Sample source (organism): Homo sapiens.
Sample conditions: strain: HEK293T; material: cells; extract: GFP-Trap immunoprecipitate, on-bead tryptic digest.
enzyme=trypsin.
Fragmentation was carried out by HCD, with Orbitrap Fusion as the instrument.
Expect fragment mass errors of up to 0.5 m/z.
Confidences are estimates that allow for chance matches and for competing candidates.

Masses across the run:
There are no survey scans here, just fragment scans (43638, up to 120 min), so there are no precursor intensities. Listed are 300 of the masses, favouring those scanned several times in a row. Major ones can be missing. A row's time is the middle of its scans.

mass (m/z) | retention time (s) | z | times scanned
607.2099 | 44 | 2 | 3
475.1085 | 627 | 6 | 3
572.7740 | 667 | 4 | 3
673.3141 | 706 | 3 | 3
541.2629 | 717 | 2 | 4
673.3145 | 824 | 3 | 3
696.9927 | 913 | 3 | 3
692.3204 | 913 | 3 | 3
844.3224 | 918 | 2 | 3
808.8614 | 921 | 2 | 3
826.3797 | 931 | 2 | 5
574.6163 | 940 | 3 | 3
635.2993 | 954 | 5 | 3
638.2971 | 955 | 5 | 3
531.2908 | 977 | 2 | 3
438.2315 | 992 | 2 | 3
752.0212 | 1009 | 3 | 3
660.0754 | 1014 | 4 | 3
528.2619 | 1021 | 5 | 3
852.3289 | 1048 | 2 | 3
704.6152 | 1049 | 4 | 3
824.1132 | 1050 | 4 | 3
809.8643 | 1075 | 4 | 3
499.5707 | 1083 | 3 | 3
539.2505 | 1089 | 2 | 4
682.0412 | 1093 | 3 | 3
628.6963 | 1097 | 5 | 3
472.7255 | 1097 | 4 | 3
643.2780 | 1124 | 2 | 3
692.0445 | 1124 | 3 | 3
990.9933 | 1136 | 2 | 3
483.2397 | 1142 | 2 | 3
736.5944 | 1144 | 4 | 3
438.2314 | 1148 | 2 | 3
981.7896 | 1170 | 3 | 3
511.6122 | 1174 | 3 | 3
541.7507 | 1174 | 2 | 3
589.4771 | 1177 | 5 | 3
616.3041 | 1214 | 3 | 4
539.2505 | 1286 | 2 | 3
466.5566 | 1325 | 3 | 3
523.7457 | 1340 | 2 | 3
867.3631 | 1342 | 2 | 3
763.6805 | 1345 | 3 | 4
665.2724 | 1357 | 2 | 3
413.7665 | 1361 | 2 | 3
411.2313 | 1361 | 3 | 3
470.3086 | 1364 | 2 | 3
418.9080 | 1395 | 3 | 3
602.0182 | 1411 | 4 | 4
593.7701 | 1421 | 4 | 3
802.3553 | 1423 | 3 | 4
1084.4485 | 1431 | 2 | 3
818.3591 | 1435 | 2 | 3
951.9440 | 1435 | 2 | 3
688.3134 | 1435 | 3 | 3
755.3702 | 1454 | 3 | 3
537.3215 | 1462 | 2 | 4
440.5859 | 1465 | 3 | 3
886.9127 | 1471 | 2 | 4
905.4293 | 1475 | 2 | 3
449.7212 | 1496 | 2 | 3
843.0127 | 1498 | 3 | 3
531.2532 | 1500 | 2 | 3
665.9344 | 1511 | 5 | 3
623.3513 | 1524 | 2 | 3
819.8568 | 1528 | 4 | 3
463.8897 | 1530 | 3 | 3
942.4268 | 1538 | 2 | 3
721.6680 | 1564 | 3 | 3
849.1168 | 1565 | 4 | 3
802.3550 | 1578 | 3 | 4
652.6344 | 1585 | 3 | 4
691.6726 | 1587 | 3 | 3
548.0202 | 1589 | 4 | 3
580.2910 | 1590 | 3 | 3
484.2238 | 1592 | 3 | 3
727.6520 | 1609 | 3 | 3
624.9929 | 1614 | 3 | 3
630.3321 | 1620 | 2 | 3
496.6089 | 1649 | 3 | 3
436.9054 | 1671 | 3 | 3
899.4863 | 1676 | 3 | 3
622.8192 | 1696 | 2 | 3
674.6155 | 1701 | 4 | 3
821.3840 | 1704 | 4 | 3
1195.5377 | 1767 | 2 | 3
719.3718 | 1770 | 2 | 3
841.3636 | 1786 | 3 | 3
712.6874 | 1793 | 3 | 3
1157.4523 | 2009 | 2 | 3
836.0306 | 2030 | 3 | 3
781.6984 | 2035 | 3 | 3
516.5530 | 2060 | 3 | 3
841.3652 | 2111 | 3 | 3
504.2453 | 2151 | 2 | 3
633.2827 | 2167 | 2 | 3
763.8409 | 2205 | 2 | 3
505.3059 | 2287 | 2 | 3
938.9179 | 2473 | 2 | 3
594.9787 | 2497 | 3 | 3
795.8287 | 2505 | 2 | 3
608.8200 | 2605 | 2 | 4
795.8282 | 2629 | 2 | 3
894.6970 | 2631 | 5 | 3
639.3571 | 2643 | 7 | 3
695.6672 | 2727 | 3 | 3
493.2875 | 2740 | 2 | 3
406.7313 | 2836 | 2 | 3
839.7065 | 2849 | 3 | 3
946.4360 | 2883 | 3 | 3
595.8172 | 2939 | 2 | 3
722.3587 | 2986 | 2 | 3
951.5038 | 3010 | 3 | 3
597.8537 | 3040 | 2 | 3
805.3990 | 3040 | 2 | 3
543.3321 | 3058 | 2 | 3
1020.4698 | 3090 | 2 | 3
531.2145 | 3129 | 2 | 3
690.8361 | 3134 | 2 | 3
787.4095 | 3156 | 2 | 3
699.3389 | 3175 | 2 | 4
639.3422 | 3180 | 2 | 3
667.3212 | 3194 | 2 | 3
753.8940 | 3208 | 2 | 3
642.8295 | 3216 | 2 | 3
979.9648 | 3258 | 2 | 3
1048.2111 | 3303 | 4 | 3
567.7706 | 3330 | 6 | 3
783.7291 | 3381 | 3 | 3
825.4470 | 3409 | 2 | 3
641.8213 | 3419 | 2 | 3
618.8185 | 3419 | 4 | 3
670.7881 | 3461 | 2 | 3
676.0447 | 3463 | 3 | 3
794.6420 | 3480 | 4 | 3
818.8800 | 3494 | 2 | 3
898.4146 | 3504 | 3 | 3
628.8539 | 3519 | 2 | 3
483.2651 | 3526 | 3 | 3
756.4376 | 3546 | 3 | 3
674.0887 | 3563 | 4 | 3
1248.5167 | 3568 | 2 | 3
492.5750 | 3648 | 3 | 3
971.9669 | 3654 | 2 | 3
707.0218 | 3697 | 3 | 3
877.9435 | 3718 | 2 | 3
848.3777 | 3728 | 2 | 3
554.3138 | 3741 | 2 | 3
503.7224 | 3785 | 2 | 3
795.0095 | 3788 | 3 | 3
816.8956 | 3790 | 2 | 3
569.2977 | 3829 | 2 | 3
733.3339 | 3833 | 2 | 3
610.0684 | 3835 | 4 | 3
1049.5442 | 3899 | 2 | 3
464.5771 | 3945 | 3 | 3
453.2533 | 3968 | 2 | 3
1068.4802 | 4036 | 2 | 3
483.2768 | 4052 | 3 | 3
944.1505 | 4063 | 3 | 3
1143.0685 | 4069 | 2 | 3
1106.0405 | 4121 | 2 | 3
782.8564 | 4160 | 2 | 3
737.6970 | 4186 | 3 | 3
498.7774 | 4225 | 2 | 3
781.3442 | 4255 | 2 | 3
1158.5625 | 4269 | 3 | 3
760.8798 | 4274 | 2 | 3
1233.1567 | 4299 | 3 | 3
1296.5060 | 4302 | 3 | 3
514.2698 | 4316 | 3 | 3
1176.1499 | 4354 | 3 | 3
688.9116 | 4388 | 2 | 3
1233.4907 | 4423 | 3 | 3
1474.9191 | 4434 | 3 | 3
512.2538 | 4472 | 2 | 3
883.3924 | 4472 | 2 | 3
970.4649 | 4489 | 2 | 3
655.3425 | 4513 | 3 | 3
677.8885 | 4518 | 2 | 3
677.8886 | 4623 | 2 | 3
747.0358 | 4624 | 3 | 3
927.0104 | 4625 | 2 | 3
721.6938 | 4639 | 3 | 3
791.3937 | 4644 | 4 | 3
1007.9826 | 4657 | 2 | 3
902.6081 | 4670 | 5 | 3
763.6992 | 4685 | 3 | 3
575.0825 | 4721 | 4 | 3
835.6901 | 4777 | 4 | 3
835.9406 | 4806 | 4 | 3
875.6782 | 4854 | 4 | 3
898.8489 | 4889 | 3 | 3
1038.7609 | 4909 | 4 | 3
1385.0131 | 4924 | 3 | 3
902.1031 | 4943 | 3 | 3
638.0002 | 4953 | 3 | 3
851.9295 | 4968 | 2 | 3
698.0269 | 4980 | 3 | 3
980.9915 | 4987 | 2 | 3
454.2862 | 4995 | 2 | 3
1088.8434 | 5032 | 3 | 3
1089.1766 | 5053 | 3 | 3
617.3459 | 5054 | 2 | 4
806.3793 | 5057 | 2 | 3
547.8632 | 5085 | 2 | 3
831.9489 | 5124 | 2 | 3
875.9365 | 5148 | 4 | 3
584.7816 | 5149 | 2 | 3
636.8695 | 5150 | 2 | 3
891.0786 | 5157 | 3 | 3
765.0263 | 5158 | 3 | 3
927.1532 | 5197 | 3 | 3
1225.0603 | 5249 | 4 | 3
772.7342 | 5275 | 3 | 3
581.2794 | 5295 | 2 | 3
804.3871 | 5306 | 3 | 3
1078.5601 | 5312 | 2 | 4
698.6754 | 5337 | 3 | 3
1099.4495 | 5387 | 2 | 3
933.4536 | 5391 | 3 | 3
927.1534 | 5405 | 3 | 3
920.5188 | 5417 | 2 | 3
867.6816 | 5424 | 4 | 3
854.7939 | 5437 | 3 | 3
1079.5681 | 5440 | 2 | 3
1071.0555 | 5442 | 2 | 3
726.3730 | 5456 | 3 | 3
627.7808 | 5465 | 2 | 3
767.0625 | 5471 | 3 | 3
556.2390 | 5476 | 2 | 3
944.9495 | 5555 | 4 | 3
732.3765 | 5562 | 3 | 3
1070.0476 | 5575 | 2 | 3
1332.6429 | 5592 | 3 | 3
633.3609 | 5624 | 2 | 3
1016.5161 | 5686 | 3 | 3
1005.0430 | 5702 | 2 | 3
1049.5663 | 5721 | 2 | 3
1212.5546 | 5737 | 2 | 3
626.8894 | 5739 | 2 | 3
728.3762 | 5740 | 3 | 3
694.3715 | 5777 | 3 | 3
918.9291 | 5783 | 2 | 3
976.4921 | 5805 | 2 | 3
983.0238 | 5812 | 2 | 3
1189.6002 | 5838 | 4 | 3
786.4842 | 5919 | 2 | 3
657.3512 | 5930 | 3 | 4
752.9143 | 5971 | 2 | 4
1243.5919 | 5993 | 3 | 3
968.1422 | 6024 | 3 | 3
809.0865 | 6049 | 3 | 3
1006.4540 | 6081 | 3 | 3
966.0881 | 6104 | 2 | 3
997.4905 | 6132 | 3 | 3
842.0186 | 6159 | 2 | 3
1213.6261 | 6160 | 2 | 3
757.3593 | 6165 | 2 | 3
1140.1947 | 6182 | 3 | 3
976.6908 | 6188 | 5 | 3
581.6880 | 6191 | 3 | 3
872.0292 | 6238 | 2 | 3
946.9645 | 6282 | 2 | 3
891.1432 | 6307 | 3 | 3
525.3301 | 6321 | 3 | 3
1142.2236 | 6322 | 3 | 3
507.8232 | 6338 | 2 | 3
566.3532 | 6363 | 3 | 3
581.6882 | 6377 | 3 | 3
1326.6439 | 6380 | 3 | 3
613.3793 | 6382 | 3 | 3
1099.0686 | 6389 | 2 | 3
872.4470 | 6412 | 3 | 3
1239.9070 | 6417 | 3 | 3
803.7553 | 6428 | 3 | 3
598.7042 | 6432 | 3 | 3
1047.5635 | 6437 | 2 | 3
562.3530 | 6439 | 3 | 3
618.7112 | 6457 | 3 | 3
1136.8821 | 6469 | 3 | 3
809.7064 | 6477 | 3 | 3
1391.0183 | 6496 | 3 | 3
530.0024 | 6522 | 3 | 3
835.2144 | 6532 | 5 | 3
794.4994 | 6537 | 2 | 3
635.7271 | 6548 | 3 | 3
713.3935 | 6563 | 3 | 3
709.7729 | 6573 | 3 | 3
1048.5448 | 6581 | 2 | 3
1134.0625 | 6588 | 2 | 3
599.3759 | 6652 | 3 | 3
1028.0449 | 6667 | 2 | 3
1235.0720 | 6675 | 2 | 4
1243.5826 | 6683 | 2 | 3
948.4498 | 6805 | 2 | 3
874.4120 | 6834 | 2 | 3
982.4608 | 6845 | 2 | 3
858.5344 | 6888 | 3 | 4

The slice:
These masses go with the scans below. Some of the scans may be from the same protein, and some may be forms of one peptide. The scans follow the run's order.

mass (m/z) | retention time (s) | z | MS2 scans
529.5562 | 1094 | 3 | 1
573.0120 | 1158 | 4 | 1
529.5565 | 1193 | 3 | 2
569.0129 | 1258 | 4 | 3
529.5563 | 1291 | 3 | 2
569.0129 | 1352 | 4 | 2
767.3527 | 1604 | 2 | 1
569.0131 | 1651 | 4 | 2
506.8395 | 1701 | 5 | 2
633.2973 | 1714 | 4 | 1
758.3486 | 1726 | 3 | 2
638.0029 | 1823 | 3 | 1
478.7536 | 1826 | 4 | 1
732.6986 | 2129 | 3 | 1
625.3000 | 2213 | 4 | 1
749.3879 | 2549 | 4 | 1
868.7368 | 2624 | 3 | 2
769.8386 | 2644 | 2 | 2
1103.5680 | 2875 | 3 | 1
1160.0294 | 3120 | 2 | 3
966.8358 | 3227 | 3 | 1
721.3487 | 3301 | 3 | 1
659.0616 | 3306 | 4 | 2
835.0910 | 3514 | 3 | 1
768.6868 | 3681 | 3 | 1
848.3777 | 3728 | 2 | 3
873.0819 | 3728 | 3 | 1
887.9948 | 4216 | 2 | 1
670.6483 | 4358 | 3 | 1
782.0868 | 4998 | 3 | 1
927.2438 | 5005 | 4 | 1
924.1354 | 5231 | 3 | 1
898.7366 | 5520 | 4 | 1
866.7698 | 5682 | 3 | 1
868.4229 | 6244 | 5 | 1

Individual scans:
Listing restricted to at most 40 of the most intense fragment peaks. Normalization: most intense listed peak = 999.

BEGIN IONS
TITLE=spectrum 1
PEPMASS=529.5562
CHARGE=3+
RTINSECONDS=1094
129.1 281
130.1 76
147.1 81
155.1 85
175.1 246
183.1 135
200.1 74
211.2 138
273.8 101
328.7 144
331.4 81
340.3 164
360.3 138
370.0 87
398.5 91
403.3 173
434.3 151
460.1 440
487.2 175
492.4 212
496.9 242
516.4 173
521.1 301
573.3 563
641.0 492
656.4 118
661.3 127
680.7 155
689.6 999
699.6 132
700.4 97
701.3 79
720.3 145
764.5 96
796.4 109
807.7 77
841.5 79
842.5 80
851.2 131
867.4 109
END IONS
Candidate peptides:
1) M[+31.9898]GQMAMGGAM[+15.9949]GINNR [very weak]
2) MGQM[+31.9898]AMGGAM[+15.9949]GINNR [very weak]
3) MGQMAM[+31.9898]GGAM[+15.9949]GINNR [very weak]
Protein: Non-POU domain-containing octamer-binding protein (NONO, Q15233)
Peak annotations for the leading candidate: 573.3 y5; 641.0 b13-18^2; 175.1 y1; 516.4 y4; 403.3 y3; 434.3 b9^2; 720.3 y6; 867.4 b9; 796.4 b8

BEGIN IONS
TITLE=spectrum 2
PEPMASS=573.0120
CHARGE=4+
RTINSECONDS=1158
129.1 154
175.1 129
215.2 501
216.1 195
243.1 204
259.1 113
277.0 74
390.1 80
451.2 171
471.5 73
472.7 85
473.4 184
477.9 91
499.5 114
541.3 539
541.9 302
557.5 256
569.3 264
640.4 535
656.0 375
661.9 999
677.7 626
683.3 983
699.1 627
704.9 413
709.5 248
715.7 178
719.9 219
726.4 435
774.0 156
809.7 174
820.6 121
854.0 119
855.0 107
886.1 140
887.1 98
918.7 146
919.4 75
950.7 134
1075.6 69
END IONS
Candidate peptides:
1) LEM[+15.9949]EMEAARHEHQVMLM[+31.9898]R [moderate]
2) LEM[+15.9949]EMEAARHEHQVM[+31.9898]LMR [very weak]
3) LEMEM[+15.9949]EAARHEHQVMLM[+31.9898]R [very weak]
Protein: Non-POU domain-containing octamer-binding protein (NONO, Q15233)
Peak annotations for the leading candidate: 683.3 y16^3; 215.2 a2; 726.4 y17^3; 243.1 b2; 451.2 y3; 886.1 y14^2; 950.7 y15^2; 175.1 y1; 820.6 y13^2; 390.1 b3; 1075.6 y8

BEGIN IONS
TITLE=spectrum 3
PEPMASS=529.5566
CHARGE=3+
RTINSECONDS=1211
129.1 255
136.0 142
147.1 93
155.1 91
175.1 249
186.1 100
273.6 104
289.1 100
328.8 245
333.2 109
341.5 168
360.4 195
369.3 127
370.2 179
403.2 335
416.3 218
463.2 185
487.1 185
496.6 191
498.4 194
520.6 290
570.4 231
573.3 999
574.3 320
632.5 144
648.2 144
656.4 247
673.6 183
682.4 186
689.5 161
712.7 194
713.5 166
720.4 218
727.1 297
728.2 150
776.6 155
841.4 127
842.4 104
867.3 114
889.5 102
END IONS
Candidate peptides:
1) MGQMAM[+31.9898]GGAM[+15.9949]GINNR [weak]
2) MGQM[+31.9898]AMGGAM[+15.9949]GINNR [very weak]
3) M[+31.9898]GQMAMGGAM[+15.9949]GINNR [very weak]
4) M[+15.9949]GQMAM[+31.9898]GGAMGINNR [very weak]
Protein: Non-POU domain-containing octamer-binding protein (NONO, Q15233)
Peak annotations for the leading candidate: 573.3 y5; 403.2 y3; 574.3 y5 isotope; 175.1 y1; 570.4 y11^2; 720.4 y6; 370.2 b7^2; 867.3 b9; 289.1 y2 or a3

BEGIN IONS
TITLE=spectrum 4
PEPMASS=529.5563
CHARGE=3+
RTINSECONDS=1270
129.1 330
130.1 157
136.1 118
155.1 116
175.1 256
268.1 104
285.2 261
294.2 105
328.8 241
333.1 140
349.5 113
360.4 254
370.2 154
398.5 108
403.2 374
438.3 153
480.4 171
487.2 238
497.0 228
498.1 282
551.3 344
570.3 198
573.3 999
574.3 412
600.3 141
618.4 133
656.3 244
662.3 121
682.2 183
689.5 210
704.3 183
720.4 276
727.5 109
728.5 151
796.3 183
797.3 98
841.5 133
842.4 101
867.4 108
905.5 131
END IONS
Candidate peptides:
1) M[+31.9898]GQMAMGGAM[+15.9949]GINNR [weak]
2) MGQM[+31.9898]AMGGAM[+15.9949]GINNR [very weak]
3) MGQMAM[+31.9898]GGAM[+15.9949]GINNR [very weak]
Protein: Non-POU domain-containing octamer-binding protein (NONO, Q15233)
Peak annotations for the leading candidate: 573.3 y5; 574.3 y5 isotope; 403.2 y3; 551.3 b5; 720.4 y6; 175.1 y1; 796.3 b8; 682.2 b6; 370.2 b7^2; 905.5 y9; 136.1 a1; 867.4 b9; 797.3 b8 isotope

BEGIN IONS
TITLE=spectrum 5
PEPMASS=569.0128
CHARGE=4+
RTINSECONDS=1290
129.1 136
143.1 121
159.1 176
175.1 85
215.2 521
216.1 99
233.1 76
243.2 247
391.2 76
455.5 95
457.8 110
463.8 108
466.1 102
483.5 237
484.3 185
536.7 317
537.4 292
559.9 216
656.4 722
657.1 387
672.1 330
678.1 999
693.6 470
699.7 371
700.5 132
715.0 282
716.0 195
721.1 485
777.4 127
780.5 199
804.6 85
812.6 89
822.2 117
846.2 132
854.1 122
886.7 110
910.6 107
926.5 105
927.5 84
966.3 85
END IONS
Candidate peptides:
1) LEM[+15.9949]EM[+15.9949]EAARHEHQVMLMR [very weak]
2) LEMEM[+15.9949]EAARHEHQVM[+15.9949]LMR [very weak]
3) LEM[+15.9949]EMEAARHEHQVM[+15.9949]LMR [very weak]
4) LEMEM[+15.9949]EAARHEHQVMLM[+15.9949]R [very weak]
Protein: Non-POU domain-containing octamer-binding protein (NONO, Q15233), if the peptide is right
Peak annotations for the leading candidate: 678.1 y16^3; 215.2 a2; 721.1 y17^3; 536.7 y13^3; 243.2 b2; 777.4 y6; 457.8 y7^2; 175.1 y1; 804.6 y13^2

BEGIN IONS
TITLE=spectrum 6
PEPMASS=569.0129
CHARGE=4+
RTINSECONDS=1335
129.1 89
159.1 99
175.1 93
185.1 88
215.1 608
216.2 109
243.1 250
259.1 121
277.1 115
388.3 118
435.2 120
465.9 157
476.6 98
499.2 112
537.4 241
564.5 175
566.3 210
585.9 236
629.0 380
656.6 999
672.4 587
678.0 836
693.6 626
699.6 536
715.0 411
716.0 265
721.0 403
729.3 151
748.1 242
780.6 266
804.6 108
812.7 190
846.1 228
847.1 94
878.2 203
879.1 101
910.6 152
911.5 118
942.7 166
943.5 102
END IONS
Candidate peptides:
1) LEM[+15.9949]EMEAARHEHQVMLM[+15.9949]R [moderate]
2) LEMEM[+15.9949]EAARHEHQVMLM[+15.9949]R [very weak]
3) LEM[+15.9949]EMEAARHEHQVM[+15.9949]LMR [very weak]
Protein: Non-POU domain-containing octamer-binding protein (NONO, Q15233)
Peak annotations for the leading candidate: 678.0 y16^3; 215.1 a2; 672.4 b11^2; 721.0 y17^3; 629.0 y15^3; 243.1 b2; 748.1 y12^2; 585.9 y14^3; 566.3 y4; 878.2 y14^2; 812.7 y13^2; 942.7 y15^2; 465.9 y7^2; 435.2 y3; 499.2 y12^3; 175.1 y1

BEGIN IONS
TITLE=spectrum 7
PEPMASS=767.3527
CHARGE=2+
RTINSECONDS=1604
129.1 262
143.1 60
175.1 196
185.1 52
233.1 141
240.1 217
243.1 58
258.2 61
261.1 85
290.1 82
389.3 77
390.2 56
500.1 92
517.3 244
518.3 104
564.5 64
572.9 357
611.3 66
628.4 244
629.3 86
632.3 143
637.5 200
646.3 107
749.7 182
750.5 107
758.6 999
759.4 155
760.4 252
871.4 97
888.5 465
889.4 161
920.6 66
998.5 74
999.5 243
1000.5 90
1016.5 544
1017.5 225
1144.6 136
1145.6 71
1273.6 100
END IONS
Candidate peptides:
1) EMEKQQQDQVDR [very strong]
Protein: Non-POU domain-containing octamer-binding protein (NONO, Q15233)
Peak annotations: 758.6 p-18^2; 1016.5 y8; 888.5 y7; 572.9 y9^2; 760.4 y6; 517.3 y4; 628.4 b5-18 or y10-18^2; 999.5 b8-18 or y8-17; 1017.5 b8; 637.5 y10^2; 175.1 y1; 889.4 y7 isotope; 632.3 y5; 233.1 a2; 1144.6 y9; 646.3 b5; 518.3 b4; 1273.6 y10; 871.4 y7-17; 261.1 b2; 290.1 y2; 389.3 y3; 998.5 y8-18; 243.1 b2-18; 390.2 b3

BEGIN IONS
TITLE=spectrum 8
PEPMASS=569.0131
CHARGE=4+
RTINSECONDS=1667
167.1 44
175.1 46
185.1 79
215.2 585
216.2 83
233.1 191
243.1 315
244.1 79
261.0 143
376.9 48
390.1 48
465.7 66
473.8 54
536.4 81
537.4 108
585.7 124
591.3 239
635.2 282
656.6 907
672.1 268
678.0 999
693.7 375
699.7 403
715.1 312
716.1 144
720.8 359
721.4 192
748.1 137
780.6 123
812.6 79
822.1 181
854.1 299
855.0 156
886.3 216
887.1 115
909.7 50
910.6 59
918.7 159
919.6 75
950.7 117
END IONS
Candidate peptides:
1) LEMEM[+15.9949]EAARHEHQVM[+15.9949]LMR [weak]
2) LEMEM[+15.9949]EAARHEHQVMLM[+15.9949]R [very weak]
3) LEM[+15.9949]EMEAARHEHQVM[+15.9949]LMR [very weak]
4) LEM[+15.9949]EMEAARHEHQVMLM[+15.9949]R [very weak]
Protein: Non-POU domain-containing octamer-binding protein (NONO, Q15233)
Peak annotations for the leading candidate: 678.0 y16^3; 656.6 b16^3; 215.2 a2; 720.8 y17^3; 243.1 b2; 591.3 y14^3; 886.3 y14^2; 748.1 y12^2; 950.7 y15^2; 812.6 y13^2; 465.7 y7^2; 175.1 y1

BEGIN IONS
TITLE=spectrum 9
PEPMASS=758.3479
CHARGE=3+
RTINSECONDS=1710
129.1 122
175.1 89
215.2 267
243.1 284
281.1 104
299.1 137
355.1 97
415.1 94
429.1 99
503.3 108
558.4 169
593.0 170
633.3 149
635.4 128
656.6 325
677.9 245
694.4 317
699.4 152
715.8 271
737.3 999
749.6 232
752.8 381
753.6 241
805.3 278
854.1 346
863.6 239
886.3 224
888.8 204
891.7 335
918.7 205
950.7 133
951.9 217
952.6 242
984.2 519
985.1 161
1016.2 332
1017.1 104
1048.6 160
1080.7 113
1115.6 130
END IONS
Candidate peptides:
1) LEMEM[+15.9949]EAARHEHQVM[+15.9949]LMR [weak]
2) LEMEM[+15.9949]EAARHEHQVMLM[+15.9949]R [very weak]
3) LEMEMEAARHEHQVM[+15.9949]LM[+15.9949]R [very weak]
Protein: Non-POU domain-containing octamer-binding protein (NONO, Q15233)
Peak annotations for the leading candidate: 984.2 b16^2; 854.1 b14^2; 1016.2 y16^2; 656.6 b16^3; 243.1 b2; 805.3 b13^2; 215.2 a2; 677.9 y16^3; 886.3 y14^2; 950.7 y15^2; 1080.7 y17^2; 503.3 b4; 175.1 y1

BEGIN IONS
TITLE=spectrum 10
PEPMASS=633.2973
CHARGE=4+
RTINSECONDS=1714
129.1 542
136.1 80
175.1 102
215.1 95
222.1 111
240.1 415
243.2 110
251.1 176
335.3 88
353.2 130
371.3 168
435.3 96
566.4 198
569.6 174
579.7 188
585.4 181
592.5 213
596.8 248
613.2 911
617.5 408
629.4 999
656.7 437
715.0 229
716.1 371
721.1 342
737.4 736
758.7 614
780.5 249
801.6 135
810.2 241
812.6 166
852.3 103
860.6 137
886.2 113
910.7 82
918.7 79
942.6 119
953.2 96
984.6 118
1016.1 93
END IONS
Candidate peptides:
1) EKLEM[+15.9949]EMEAARHEHQVMLM[+15.9949]R [weak]
2) EKLEMEM[+15.9949]EAARHEHQVMLM[+15.9949]R [very weak]
3) EKLEM[+15.9949]EMEAARHEHQVM[+15.9949]LMR [very weak]
4) EKLEMEM[+15.9949]EAARHEHQVM[+15.9949]LMR [very weak]
Protein: Non-POU domain-containing octamer-binding protein (NONO, Q15233)
Peak annotations for the leading candidate: 737.4 b18^3; 758.7 y18^3; 240.1 b2-18; 721.1 y17^3; 566.4 y4; 251.1 b4^2; 371.3 b3; 812.6 y13^2; 860.6 b14-18^2; 353.2 b3-18; 942.6 y15^2; 175.1 y1; 435.3 y3; 1016.1 y16^2

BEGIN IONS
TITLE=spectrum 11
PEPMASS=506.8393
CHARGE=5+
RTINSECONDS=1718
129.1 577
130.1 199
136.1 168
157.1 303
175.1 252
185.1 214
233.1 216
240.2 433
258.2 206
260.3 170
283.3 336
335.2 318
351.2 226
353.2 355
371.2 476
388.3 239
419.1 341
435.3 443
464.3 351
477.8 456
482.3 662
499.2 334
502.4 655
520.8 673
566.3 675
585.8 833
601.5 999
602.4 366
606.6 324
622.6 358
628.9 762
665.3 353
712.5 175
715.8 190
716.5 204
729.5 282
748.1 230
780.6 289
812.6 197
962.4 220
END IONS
Candidate peptides:
1) EKLEM[+15.9949]EMEAARHEHQVMLM[+15.9949]R [weak]
2) EKLEMEM[+15.9949]EAARHEHQVMLM[+15.9949]R [weak]
3) EKLEM[+15.9949]EMEAARHEHQVM[+15.9949]LMR [very weak]
4) EKLEMEM[+15.9949]EAARHEHQVM[+15.9949]LMR [very weak]
Protein: Non-POU domain-containing octamer-binding protein (NONO, Q15233)
Peak annotations for the leading candidate: 585.8 y14^3; 628.9 y15^3; 566.3 y4; 482.3 b4-18; 371.2 b3; 435.3 y3; 240.2 b2-18; 353.2 b3-18; 665.3 y5; 499.2 y12^3; 157.1 y1-18; 175.1 y1; 748.1 y12^2; 258.2 b2; 812.6 y13^2; 712.5 y11^2

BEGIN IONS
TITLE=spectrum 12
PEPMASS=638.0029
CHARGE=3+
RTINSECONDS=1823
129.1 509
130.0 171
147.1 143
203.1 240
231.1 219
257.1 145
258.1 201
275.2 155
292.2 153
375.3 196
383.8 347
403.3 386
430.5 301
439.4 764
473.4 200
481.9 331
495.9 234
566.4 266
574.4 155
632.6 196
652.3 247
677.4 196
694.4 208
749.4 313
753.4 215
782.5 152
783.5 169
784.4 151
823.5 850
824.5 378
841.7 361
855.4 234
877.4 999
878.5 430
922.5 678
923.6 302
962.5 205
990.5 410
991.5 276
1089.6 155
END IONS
Candidate peptides:
1) TETRFNQLVEQYKQK [very strong]
Protein: RNA-binding protein 28 (RBM28, Q9NW13)
Peak annotations: 877.4 b7; 823.5 y6; 439.4 b7^2; 922.5 y7; 129.1 y1-18; 878.5 b7 isotope; 990.5 b8; 403.3 y3; 824.5 y6 isotope; 841.7 y13^2; 749.4 b6; 923.6 y7 isotope; 430.5 b7-18^2; 991.5 b8 isotope; 566.4 y4; 203.1 a2; 495.9 b8^2; 231.1 b2; 694.4 y5; 258.1 y2-17; 375.3 b6^2; 677.4 y5-17; 275.2 y2; 1089.6 b9; 257.1 y2-18; 147.1 y1

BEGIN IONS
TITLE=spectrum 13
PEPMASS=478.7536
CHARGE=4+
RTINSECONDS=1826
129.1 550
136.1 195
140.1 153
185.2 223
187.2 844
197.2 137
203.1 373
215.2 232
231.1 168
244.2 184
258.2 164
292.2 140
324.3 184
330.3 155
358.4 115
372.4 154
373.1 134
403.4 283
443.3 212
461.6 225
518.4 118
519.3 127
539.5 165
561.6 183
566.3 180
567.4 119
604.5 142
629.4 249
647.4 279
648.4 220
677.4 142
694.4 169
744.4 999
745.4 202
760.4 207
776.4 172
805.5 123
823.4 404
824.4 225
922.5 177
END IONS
Same neutral mass as scan 12, in a different charge state and at about the same time. The peaks in common include scan 12's b2, y3, y4, y5, y6 and y7.
Candidate peptides:
1) TETRFNQLVEQYKQK [very strong]
Protein: RNA-binding protein 28 (RBM28, Q9NW13)
Peak annotations: 129.1 y1-18; 823.4 y6; 203.1 a2; 403.4 y3; 824.4 y6 isotope; 136.1 immonium Y; 561.6 y13^3; 566.3 y4; 922.5 y7; 694.4 y5; 231.1 b2; 258.2 y2-17; 604.5 y14^3; 677.4 y5-17; 805.5 y6-18; 518.4 y8^2

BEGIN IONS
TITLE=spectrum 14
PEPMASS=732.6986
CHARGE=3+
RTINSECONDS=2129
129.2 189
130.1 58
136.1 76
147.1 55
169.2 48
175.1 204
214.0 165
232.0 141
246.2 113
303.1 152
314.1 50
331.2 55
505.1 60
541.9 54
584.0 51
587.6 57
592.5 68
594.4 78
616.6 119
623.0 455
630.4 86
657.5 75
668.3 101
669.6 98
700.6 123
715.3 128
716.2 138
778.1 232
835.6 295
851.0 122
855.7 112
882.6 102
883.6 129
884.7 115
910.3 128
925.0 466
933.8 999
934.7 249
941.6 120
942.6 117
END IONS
Candidate peptides:
1) SSGVPVDGFYTEEVRQGGRR [strong]
Protein: Cancer-related nucleoside-triphosphatase (NTPCR, Q9BSD7)
Peak annotations: 933.8 y16^2 or b18^2; 623.0 y16^3; 835.6 y14^2; 778.1 y13^2; 175.1 y1 or b2; 214.0 b3-18; 303.1 a4; 232.0 b3; 594.4 y10^2; 136.1 immonium Y; 505.1 b10^2; 147.1 a2

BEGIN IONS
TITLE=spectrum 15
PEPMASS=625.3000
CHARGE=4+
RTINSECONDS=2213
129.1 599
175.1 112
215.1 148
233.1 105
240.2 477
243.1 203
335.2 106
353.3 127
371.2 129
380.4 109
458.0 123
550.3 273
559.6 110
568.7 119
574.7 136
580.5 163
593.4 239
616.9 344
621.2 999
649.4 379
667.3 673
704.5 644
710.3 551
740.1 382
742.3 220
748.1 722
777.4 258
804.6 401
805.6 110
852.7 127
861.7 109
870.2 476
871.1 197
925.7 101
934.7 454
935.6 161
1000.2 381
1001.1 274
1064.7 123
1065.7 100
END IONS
Candidate peptides:
1) EKLEMEMEAARHEHQVMLMR [very strong]
Protein: Non-POU domain-containing octamer-binding protein (NONO, Q15233)
Peak annotations: 748.1 y18^3; 667.3 y16^3; 704.5 y11^2; 710.3 y17^3; 240.2 b2-18; 870.2 y14^2; 934.7 y15^2; 804.6 y13^2; 740.1 y12^2; 1000.2 y16^2; 649.4 y5; 550.3 y4; 777.4 y6; 742.3 b6-18; 580.5 y14^3; 371.2 b3; 852.7 b14-18^2; 353.3 b3-18; 1064.7 y17^2; 458.0 y7^2; 175.1 y1; 861.7 b14^2; 925.7 b15^2 or y15-18^2

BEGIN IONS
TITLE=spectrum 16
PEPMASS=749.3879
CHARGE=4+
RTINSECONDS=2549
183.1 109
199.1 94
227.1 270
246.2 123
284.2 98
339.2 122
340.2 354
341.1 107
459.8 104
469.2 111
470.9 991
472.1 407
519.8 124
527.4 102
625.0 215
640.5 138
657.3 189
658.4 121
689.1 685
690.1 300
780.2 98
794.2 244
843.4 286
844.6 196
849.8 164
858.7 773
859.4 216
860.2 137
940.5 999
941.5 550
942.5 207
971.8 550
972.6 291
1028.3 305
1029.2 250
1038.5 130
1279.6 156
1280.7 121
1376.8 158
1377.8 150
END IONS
Candidate peptides:
1) KERGHTVTEPIQPLEPELPGEGQPEAR [strong]
Protein: DNA-directed RNA polymerase I subunit RPA34 (POLR1G, O15446)
Peak annotations: 940.5 y9; 470.9 y9^2; 858.7 b15^2; 689.1 b12^2; 941.5 y9 isotope; 971.8 b17^2; 1028.3 b18^2; 843.4 y8; 794.2 b14^2; 625.0 b11^2; 657.3 y6; 1376.8 b12; 1279.6 y12; 1377.8 b12 isotope; 640.5 y12^2; 1038.5 b9; 519.8 b9^2; 246.2 y2; 1280.7 y12 isotope; 527.4 y10^2; 780.2 b21^3

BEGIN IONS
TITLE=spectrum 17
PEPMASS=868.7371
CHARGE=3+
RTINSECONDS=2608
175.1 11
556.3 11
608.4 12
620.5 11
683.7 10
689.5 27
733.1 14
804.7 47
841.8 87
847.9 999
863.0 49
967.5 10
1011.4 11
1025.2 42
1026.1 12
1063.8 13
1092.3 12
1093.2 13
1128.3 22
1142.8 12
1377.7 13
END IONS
Candidate peptides:
1) EREQPPRFAQPGSFEYEYAM[+15.9949]R [weak]
Protein: Non-POU domain-containing octamer-binding protein (NONO, Q15233), if the peptide is right
Peak annotations: 863.0 p-18^3; 1025.2 b17^2; 175.1 y1

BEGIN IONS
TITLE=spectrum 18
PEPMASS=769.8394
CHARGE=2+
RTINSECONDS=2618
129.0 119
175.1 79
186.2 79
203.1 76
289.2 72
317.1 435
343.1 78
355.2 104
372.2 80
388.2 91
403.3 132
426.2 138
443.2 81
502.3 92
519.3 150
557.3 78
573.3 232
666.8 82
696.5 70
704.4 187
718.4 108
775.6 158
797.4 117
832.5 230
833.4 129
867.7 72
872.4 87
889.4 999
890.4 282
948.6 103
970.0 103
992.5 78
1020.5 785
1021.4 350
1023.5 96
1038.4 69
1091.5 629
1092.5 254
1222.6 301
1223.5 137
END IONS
Candidate peptides:
1) MGQMAMGGAMGINNR [very strong]
Protein: Non-POU domain-containing octamer-binding protein (NONO, Q15233)
Peak annotations: 889.4 y9; 1020.5 y10; 1091.5 y11; 317.1 b3; 1021.4 y10 isotope; 1222.6 y12; 890.4 y9 isotope; 1092.5 y11 isotope; 573.3 y5; 832.5 y8; 704.4 y6; 775.6 y7; 519.3 b5; 1223.5 y12 isotope; 403.3 y3; 833.4 y8 isotope; 1023.5 b11; 502.3 b5-17; 388.2 y7^2; 872.4 y9-17; 175.1 y1

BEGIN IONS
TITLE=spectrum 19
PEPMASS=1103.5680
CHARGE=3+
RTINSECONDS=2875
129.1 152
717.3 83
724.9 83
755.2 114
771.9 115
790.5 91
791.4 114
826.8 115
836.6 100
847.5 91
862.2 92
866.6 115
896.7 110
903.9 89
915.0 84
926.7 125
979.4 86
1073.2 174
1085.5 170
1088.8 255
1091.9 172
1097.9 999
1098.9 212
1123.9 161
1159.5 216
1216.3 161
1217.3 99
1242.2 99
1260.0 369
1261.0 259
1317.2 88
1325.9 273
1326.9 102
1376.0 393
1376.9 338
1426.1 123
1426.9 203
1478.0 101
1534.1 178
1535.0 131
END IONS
Candidate peptides:
1) KLNTTTMSNATANSSIRPIFGGTVYHSPVSR with an M+1 precursor [strong]
Protein: Protein regulator of cytokinesis 1 (PRC1, O43663)
Peak annotations: 1376.0 y26^2; 1260.0 y24^2; 1159.5 y11 or y22^2; 1534.1 y29^2; 1073.2 y20^2; 1085.5 y10-17; 1216.3 y23^2; 1123.9 y21^2; 1426.1 b27^2 or y27^2; 755.2 b22^3; 896.7 b17^2; 790.5 b7; 717.3 b20^3

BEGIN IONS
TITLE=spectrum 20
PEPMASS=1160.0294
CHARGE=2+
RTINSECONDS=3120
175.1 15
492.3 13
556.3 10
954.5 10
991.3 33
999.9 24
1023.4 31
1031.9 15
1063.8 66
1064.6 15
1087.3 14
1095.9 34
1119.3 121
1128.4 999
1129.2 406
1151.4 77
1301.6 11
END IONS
Candidate peptides:
1) EQPPRFAQPGSFEYEYAM[+15.9949]R [strong]
Protein: Non-POU domain-containing octamer-binding protein (NONO, Q15233)
Peak annotations: 1095.9 y18^2; 999.9 b17^2; 175.1 y1; 954.5 b8; 556.3 y4

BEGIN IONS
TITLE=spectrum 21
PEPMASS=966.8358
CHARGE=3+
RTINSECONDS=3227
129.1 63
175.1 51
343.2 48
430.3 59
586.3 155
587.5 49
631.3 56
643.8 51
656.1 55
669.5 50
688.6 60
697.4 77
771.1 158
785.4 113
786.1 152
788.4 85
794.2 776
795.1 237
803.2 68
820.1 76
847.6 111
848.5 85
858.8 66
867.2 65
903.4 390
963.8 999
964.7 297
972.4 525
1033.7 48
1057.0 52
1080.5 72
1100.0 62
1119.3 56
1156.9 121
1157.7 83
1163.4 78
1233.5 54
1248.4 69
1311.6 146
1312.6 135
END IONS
Candidate peptides:
1) REGAGDAEADPLEPPPPQQQLGLSLRR with an M+1 precursor [strong]
Protein: Death-inducer obliterator 1 (DIDO1, Q9BTC0)
Peak annotations: 963.8 y17^2; 794.2 y14^2; 972.4 b10; 586.3 b6; 786.1 b8; 1311.6 b13; 1312.6 b13 isotope; 1156.9 y21^2; 785.4 y14-18^2 or y14-17^2; 858.8 y15^2; 129.1 a1; 1057.0 y19^2; 175.1 y1; 587.5 b6 isotope; 1033.7 b20-18^2; 343.2 b3

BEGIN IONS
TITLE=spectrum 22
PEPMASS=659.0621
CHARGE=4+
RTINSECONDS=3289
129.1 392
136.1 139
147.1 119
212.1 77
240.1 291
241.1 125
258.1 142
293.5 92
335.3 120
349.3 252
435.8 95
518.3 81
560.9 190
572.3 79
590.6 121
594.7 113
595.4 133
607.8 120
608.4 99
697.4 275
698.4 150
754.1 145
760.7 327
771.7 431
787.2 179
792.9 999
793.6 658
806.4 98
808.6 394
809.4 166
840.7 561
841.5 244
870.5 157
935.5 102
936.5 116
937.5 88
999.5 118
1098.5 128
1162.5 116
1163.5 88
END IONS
Candidate peptides:
1) EQPPRFAQPGSFEYEYAM[+15.9949]RWK [strong]
Protein: Non-POU domain-containing octamer-binding protein (NONO, Q15233)
Peak annotations: 792.9 y19^3; 840.7 y13^2; 129.1 y1-18; 760.7 y18^3; 240.1 b2-18; 560.9 y13^3; 870.5 y6; 258.1 b2; 136.1 immonium Y; 147.1 y1; 999.5 y7 or b17^2; 936.5 b8-18; 1162.5 y8; 608.4 b5; 435.8 y6^2; 1163.5 y8 isotope

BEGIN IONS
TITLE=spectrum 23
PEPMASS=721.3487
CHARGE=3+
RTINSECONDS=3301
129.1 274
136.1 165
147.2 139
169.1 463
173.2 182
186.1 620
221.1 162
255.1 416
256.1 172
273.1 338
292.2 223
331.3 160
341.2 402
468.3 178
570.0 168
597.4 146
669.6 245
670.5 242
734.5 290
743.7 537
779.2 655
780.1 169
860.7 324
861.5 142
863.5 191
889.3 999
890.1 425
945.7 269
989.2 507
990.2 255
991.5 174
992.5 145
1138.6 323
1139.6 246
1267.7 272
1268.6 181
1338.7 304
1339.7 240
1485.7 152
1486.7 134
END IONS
Candidate peptides:
1) GQSLGYAFAEFQEHEHALK [very strong]
Protein: RNA-binding protein 28 (RBM28, Q9NW13)
Peak annotations: 889.3 y15^2; 779.2 y13^2; 186.1 b2; 743.7 y12^2; 989.2 y17^2; 169.1 b2-17; 255.1 b3-18; 273.1 b3; 860.7 y14^2; 1138.6 y9; 1338.7 y11; 734.5 y6; 129.1 y1-18; 1267.7 y10; 945.7 y16^2; 1139.6 y9 isotope; 669.6 y11^2; 1339.7 y11 isotope; 863.5 y7; 1268.6 y10 isotope; 468.3 y4; 991.5 y8; 570.0 y9^2; 136.1 immonium Y; 331.3 y3; 1485.7 y12; 597.4 y5; 147.2 y1; 1486.7 y12 isotope

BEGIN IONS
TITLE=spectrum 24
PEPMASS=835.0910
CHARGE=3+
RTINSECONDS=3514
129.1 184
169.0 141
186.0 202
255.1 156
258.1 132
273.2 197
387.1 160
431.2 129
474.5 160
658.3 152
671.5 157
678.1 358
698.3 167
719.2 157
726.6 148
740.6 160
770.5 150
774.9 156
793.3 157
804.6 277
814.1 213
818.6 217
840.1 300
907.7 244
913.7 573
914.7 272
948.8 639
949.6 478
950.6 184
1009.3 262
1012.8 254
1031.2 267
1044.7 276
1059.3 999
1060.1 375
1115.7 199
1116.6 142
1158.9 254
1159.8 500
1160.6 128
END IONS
Candidate peptides:
1) GQSLGYAFAEFQEHEHALKALR with an M+1 precursor [strong]
Protein: RNA-binding protein 28 (RBM28, Q9NW13)
Peak annotations: 1059.3 y18^2; 948.8 y16^2; 913.7 y15^2; 840.1 y14^2; 804.6 y13^2; 907.7 b16-18^2; 186.0 b2; 1115.7 y19^2; 273.2 b3; 671.5 y6; 255.1 b3-18; 169.0 b2-17

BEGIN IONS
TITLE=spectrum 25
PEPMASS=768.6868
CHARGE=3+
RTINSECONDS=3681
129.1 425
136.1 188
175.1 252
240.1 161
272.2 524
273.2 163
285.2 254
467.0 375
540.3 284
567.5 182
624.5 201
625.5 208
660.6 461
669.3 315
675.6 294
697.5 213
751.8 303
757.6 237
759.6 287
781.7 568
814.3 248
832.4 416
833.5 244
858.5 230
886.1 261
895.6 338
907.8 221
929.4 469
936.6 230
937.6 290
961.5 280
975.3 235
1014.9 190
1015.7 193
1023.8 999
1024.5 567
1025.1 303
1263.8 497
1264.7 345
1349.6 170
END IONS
Candidate peptides:
1) EQPPRFAQ[+0.9840]PGSFEYEYAMR [very weak]
2) EQPPR[+0.9840]FAQPGSFEYEYAMR [very weak]
3) EQPPRFAQPGSFEYEYAMR with an M+1 precursor [very weak]
Protein: Non-POU domain-containing octamer-binding protein (NONO, Q15233), if the peptide is right
Peak annotations for the leading candidate: 1023.8 y17^2; 832.4 y6; 669.3 y5; 675.6 y11^2; 937.6 b8-18; 540.3 y4; 961.5 y7; 175.1 y1; 814.3 y6-18; 833.5 y6 isotope; 975.3 y16^2; 136.1 immonium Y; 1349.6 y11; 240.1 b2-18

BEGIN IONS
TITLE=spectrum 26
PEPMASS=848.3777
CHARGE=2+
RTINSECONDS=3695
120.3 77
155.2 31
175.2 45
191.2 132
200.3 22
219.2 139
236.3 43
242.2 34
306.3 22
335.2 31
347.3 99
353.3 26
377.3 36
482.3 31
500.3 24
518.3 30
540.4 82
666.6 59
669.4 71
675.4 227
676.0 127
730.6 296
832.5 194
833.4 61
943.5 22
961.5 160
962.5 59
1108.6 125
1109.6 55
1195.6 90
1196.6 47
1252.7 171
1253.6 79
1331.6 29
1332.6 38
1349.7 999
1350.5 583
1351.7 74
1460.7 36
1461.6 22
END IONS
Candidate peptides:
1) FAQPGSFEYEYAMR [very strong]
Protein: Non-POU domain-containing octamer-binding protein (NONO, Q15233)
Peak annotations: 1349.7 y11; 1350.5 y11 isotope; 730.6 y12-18^2; 675.4 y11^2; 832.5 y6; 1252.7 y10; 961.5 y7; 219.2 b2; 191.2 a2; 1108.6 y8; 347.3 b3; 1195.6 y9; 540.4 y4; 1253.6 y10 isotope; 669.4 y5; 833.4 y6 isotope; 666.6 y11-18^2; 962.5 y7 isotope; 1109.6 y8 isotope; 1196.6 y9 isotope; 175.2 y1; 1332.6 y11-17; 377.3 y3; 1460.7 y12-17; 1331.6 y11-18; 943.5 y7-18; 306.3 y2; 1461.6 y12-17 isotope

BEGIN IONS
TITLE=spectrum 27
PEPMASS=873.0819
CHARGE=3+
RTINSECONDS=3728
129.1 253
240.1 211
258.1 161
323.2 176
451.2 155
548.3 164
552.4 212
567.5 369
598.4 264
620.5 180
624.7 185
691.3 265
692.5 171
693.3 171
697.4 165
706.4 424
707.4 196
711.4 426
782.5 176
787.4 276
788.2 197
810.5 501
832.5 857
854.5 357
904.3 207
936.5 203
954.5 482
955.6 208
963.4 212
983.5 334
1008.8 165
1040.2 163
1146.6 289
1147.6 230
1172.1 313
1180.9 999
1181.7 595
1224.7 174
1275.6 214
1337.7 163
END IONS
Relative to scan 22, this peptide measures about 16.00 Da lighter. The peaks in common include scan 22's b2. Moved by the same mass, divided by the ion's charge: that scan's y6 to 854.5, y8 to 1146.6, y13^2 to 832.5, y19^3 to 787.4.
Candidate peptides:
1) EQPPRFAQPGSFEYEYAMRWK [strong]
Protein: Non-POU domain-containing octamer-binding protein (NONO, Q15233)
Peak annotations: 1180.9 y19^2; 832.5 y13^2; 954.5 b8; 854.5 y6; 983.5 y7; 1146.6 y8; 787.4 y19^3; 691.3 y5; 598.4 b11^2; 129.1 y1-18; 1147.6 y8 isotope; 1275.6 y9; 240.1 b2-18; 955.6 b8 isotope; 936.5 b8-18; 620.5 y4; 258.1 b2

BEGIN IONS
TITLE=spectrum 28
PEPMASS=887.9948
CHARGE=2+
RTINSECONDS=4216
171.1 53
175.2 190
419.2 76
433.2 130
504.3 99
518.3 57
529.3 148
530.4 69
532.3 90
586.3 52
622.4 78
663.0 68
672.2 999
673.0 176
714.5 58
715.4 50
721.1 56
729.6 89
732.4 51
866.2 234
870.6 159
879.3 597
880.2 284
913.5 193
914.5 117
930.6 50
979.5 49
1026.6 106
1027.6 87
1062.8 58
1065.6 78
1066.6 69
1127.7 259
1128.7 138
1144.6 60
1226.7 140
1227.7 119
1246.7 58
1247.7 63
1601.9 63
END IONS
Candidate peptides:
1) IGFDVVTLSGTRGPLSR [very strong]
Protein: Cancer-related nucleoside-triphosphatase (NTPCR, Q9BSD7)
Peak annotations: 672.2 y13^2; 879.3 p-18^2; 1127.7 y11-17; 913.5 y9-17; 175.2 y1; 529.3 y5; 1226.7 y12-17; 1128.7 y11-17 isotope; 433.2 b4; 1227.7 y12-17 isotope; 1026.6 y10-17; 504.3 a5; 532.3 b5; 729.6 y14^2; 1027.6 y10-17 isotope; 622.4 y12^2; 530.4 y5 isotope; 663.0 y13-18^2; 1144.6 y11; 714.5 b7-18; 1246.7 b12; 171.1 b2; 732.4 b7; 930.6 y9

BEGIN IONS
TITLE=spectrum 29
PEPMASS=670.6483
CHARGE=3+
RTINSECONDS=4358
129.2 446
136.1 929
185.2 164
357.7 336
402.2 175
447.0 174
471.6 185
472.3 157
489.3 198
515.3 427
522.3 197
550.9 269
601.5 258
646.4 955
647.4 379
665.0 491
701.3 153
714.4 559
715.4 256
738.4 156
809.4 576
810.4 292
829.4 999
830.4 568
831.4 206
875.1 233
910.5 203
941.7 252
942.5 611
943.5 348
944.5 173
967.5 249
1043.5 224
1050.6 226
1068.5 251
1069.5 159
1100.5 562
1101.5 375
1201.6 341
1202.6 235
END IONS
Candidate peptides:
1) KLESQAGICLGDSQ[+0.9840]GMSER [very weak]
2) KLESQAGICLGDSQGMSER[+0.9840] [very weak]
Protein: Ubiquitin carboxyl-terminal hydrolase 34 (USP34, Q70CQ2), if the peptide is right
Peak annotations for the leading candidate: 809.4 b8-18; 1100.5 b11; 714.4 b7; 665.0 p-18^3; 1101.5 b11 isotope; 357.7 b7^2; 550.9 b11^2; 715.4 b7 isotope; 941.7 y18^2; 967.5 y9; 1043.5 b10; 910.5 y8; 522.3 y4 or b10^2

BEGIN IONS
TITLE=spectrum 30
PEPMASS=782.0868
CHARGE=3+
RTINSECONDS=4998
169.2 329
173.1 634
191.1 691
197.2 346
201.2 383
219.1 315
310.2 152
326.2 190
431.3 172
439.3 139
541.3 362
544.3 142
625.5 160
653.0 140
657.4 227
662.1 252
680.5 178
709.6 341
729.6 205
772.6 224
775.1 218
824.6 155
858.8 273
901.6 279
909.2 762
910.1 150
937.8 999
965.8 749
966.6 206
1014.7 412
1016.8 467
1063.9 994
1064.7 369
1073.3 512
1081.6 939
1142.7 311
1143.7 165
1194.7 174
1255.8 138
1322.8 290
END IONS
Candidate peptides:
1) M[+15.9949]APVITEETTLQLEDIIKQR [very strong]
Protein: U3 small nucleolar ribonucleoprotein protein MPP10 (MPHOSPH10, O00566)
Peak annotations: 1063.9 y18^2; 909.2 y15^2; 965.8 y16^2; 191.1 a2; 1014.7 y8; 201.2 b2-18; 709.6 y18^3; 219.1 b2; 1142.7 y9; 901.6 y7; 858.8 y14^2; 657.4 y5; 772.6 y6; 729.6 y12^2; 431.3 y3; 1143.7 y9 isotope; 544.3 y4; 1255.8 y10

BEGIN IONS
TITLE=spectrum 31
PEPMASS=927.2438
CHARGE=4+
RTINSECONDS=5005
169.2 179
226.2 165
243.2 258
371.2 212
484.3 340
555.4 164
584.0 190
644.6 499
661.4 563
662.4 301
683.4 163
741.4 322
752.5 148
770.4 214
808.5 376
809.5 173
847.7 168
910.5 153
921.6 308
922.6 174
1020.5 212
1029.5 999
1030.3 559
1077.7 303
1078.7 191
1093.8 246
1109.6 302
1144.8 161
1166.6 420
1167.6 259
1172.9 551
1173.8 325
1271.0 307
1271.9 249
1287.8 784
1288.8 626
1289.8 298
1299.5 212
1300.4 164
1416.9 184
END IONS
Candidate peptides:
1) NQQLKEPEAAGPVGTEPTVETLEPLGVLFPSTTKK [strong]
Protein: DNA-directed RNA polymerase I subunit RPA34 (POLR1G, O15446)
Peak annotations: 1029.5 y19^2; 1287.8 y12; 1288.8 y12 isotope; 661.4 y6; 1172.9 y22^2; 644.6 y12^2; 1166.6 b11; 808.5 y7; 484.3 b4; 741.4 b6; 921.6 y8; 1271.0 y24^2; 1077.7 y10; 1109.6 b10; 662.4 y6 isotope; 1167.6 b11 isotope; 243.2 b2; 1093.8 y20^2; 1299.5 y25^2; 371.2 b3; 1078.7 y10 isotope; 584.0 b11^2; 1416.9 y13; 922.6 y8 isotope; 809.5 y7 isotope; 847.7 y24^3; 226.2 b2-17; 555.4 b10^2

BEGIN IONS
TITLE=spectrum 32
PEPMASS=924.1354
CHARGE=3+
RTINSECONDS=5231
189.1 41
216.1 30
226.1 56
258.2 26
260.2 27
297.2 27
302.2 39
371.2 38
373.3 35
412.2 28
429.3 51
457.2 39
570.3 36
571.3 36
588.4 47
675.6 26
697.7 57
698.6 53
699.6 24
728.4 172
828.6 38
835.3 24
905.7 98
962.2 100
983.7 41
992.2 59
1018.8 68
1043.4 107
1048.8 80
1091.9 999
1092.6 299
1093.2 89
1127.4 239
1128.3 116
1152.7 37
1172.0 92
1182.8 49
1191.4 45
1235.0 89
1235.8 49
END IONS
Candidate peptides:
1) MGLSQAPPVSWNGERESDVVQELLK with an M+1 precursor [strong]
Protein: Ubiquitin carboxyl-terminal hydrolase 36 (USP36, Q9P275)
Peak annotations: 1091.9 y19^2; 1127.4 y20^2; 1043.4 y18^2; 1235.0 y22^2; 588.4 b6; 1191.4 y21^2; 189.1 b2; 302.2 b3; 371.2 b4-18; 828.6 y7; 570.3 b6-18; 373.3 y3; 260.2 y2

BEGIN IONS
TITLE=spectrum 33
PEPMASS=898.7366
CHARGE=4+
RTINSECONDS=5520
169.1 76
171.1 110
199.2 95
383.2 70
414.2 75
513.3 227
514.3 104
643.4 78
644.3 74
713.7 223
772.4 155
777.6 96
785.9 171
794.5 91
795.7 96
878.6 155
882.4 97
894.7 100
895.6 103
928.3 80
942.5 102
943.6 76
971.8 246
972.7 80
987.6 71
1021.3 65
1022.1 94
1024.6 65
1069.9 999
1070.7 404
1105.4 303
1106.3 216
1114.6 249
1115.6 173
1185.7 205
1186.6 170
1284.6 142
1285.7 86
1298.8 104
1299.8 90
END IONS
Candidate peptides:
1) VVSNLPAITMEEVAPVSVSDAALLAPEEIKEKNK [strong]
Protein: U3 small nucleolar ribonucleoprotein protein MPP10 (MPHOSPH10, O00566)
Peak annotations: 1069.9 y20^2; 1105.4 y21^2; 1114.6 y9; 971.8 y18^2; 513.3 b5; 713.7 y20^3; 1185.7 y10; 1115.6 y9 isotope; 1186.6 y10 isotope; 878.6 y16^2; 1284.6 b12; 171.1 a2; 514.3 b5 isotope; 1298.8 y11; 895.6 b9; 777.6 y14^2; 199.2 b2; 794.5 b8; 1299.8 y11 isotope; 1285.7 b12 isotope; 928.3 y17^2; 383.2 b4-17

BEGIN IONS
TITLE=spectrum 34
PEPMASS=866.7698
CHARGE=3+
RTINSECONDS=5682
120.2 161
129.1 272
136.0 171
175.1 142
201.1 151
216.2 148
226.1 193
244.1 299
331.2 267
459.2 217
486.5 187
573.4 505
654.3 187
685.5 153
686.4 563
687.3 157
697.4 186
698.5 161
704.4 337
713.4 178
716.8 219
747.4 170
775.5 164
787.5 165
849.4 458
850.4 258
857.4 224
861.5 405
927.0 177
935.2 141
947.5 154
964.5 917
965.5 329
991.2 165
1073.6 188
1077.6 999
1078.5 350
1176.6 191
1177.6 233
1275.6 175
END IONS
Candidate peptides:
1) SSSQEVEAKELSFVLDYINQSPK [very strong]
Protein: WD repeat-containing protein 75 (WDR75, Q8IWA0)
Peak annotations: 1077.6 y9; 964.5 y8; 686.4 y6; 573.4 y5; 849.4 y7; 1078.5 y9 isotope; 965.5 y8 isotope; 244.1 y2 or b3-18; 129.1 y1-18; 331.2 y3; 850.4 y7 isotope; 459.2 y4; 226.1 y2-18; 1176.6 y10; 927.0 y16^2; 1275.6 b12; 136.0 immonium Y; 747.4 b7; 991.2 y17^2; 120.2 immonium F; 687.3 y6 isotope; 947.5 y8-17; 175.1 b2

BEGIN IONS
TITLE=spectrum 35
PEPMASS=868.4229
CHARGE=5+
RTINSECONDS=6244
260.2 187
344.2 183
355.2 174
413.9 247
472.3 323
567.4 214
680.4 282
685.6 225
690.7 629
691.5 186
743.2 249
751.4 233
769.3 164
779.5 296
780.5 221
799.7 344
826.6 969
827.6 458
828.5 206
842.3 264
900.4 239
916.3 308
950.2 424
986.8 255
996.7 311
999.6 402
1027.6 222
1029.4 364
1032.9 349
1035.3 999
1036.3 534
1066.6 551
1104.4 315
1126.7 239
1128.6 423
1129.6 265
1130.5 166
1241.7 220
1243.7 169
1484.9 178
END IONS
Candidate peptides:
1) C[+305.0682]SEGSFLLTTFPRPVTVEPMDQLDDEEGLPEKLVIK [very weak]
Protein: Non-POU domain-containing octamer-binding protein (NONO, Q15233), if the peptide is right
Peak annotations: 1035.3 y18^2; 826.6 y7; 690.7 y18^3; 1066.6 y28^3; 827.6 y7 isotope; 950.2 y25^3; 1029.4 b7; 1032.9 y27^3; 799.7 y14^2; 472.3 y4; 996.7 y9; 916.3 b6; 986.8 y17^2; 743.2 y13^2; 413.9 y7^2; 1126.7 b18-18^2; 685.6 y12^2; 260.2 y2; 1484.9 y13; 1243.7 b9; 769.3 b5

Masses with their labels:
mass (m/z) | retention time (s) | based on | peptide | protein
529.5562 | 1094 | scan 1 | M[+31.9898]GQMAMGGAM[+15.9949]GINNR (site uncertain) | NONO
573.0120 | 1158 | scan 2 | LEM[+15.9949]EMEAARHEHQVMLM[+31.9898]R (site uncertain) | NONO
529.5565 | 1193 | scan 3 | MGQMAM[+31.9898]GGAM[+15.9949]GINNR (site uncertain) | NONO
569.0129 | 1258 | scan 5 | LEM[+15.9949]EM[+15.9949]EAARHEHQVMLMR (only a guess) | NONO, if the peptide is right
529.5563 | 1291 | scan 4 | M[+31.9898]GQMAMGGAM[+15.9949]GINNR (site uncertain) | NONO
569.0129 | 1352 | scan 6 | LEM[+15.9949]EMEAARHEHQVMLM[+15.9949]R (site uncertain) | NONO
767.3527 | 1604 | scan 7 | EMEKQQQDQVDR | NONO
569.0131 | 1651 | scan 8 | LEMEM[+15.9949]EAARHEHQVM[+15.9949]LMR (site uncertain) | NONO
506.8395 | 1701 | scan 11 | EKLEM[+15.9949]EMEAARHEHQVMLM[+15.9949]R (site uncertain) | NONO
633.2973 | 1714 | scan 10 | EKLEM[+15.9949]EMEAARHEHQVMLM[+15.9949]R (site uncertain) | NONO
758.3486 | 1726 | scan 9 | LEMEM[+15.9949]EAARHEHQVM[+15.9949]LMR (site uncertain) | NONO
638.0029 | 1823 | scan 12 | TETRFNQLVEQYKQK | RBM28
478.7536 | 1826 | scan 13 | TETRFNQLVEQYKQK | RBM28
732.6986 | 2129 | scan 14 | SSGVPVDGFYTEEVRQGGRR | NTPCR
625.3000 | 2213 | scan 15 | EKLEMEMEAARHEHQVMLMR | NONO
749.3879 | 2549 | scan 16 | KERGHTVTEPIQPLEPELPGEGQPEAR | POLR1G
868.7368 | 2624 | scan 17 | EREQPPRFAQPGSFEYEYAM[+15.9949]R (uncertain) | NONO, if the peptide is right
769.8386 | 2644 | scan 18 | MGQMAMGGAMGINNR | NONO
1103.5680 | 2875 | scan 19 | KLNTTTMSNATANSSIRPIFGGTVYHSPVSR with an M+1 precursor | PRC1
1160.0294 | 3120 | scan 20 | EQPPRFAQPGSFEYEYAM[+15.9949]R | NONO
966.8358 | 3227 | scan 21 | REGAGDAEADPLEPPPPQQQLGLSLRR with an M+1 precursor | DIDO1
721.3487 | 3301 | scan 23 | GQSLGYAFAEFQEHEHALK | RBM28
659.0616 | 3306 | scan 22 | EQPPRFAQPGSFEYEYAM[+15.9949]RWK | NONO
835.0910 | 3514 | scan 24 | GQSLGYAFAEFQEHEHALKALR with an M+1 precursor | RBM28
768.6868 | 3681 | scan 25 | EQPPRFAQ[+0.9840]PGSFEYEYAMR (only a guess) | NONO, if the peptide is right
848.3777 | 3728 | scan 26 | FAQPGSFEYEYAMR | NONO
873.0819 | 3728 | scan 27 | EQPPRFAQPGSFEYEYAMRWK | NONO
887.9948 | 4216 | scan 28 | IGFDVVTLSGTRGPLSR | NTPCR
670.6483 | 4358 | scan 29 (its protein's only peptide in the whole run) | KLESQAGICLGDSQ[+0.9840]GMSER (only a guess) | USP34, if the peptide is right (rests on one peptide)
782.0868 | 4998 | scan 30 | M[+15.9949]APVITEETTLQLEDIIKQR | MPHOSPH10
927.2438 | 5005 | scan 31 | NQQLKEPEAAGPVGTEPTVETLEPLGVLFPSTTKK | POLR1G
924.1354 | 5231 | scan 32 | MGLSQAPPVSWNGERESDVVQELLK with an M+1 precursor | USP36
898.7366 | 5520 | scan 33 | VVSNLPAITMEEVAPVSVSDAALLAPEEIKEKNK | MPHOSPH10
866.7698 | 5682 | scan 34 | SSSQEVEAKELSFVLDYINQSPK | WDR75
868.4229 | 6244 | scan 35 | C[+305.0682]SEGSFLLTTFPRPVTVEPMDQLDDEEGLPEKLVIK (only a guess) | NONO, if the peptide is right

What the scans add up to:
- Scans 1, 2, 3, 4, 6, 7, 8, 9, 10, 11, 15, 18, 20, 22, 26 and 27: 7 peptides of Non-POU domain-containing octamer-binding protein (NONO, Q15233). These scans cover residues 252-272, 276-287, 294-313 and 384-398 of its 471 residues. Scans 5, 17, 25 and 35 may belong here too.
- Scans 12, 13, 23 and 24: 3 peptides of RNA-binding protein 28 (RBM28, Q9NW13). These scans cover residues 537-558 and 726-740 of its 759 residues.
- Scans 14 and 28: 2 peptides of Cancer-related nucleoside-triphosphatase (NTPCR, Q9BSD7). These scans cover residues 28-64 of its 190 residues.
- Scans 16 and 31: 2 peptides of DNA-directed RNA polymerase I subunit RPA34 (POLR1G, O15446). These scans cover residues 218-252 and 428-454 of its 510 residues.
- Scans 30 and 33: 2 peptides of U3 small nucleolar ribonucleoprotein protein MPP10 (MPHOSPH10, O00566). These scans cover residues 413-432 and 526-559 of its 681 residues.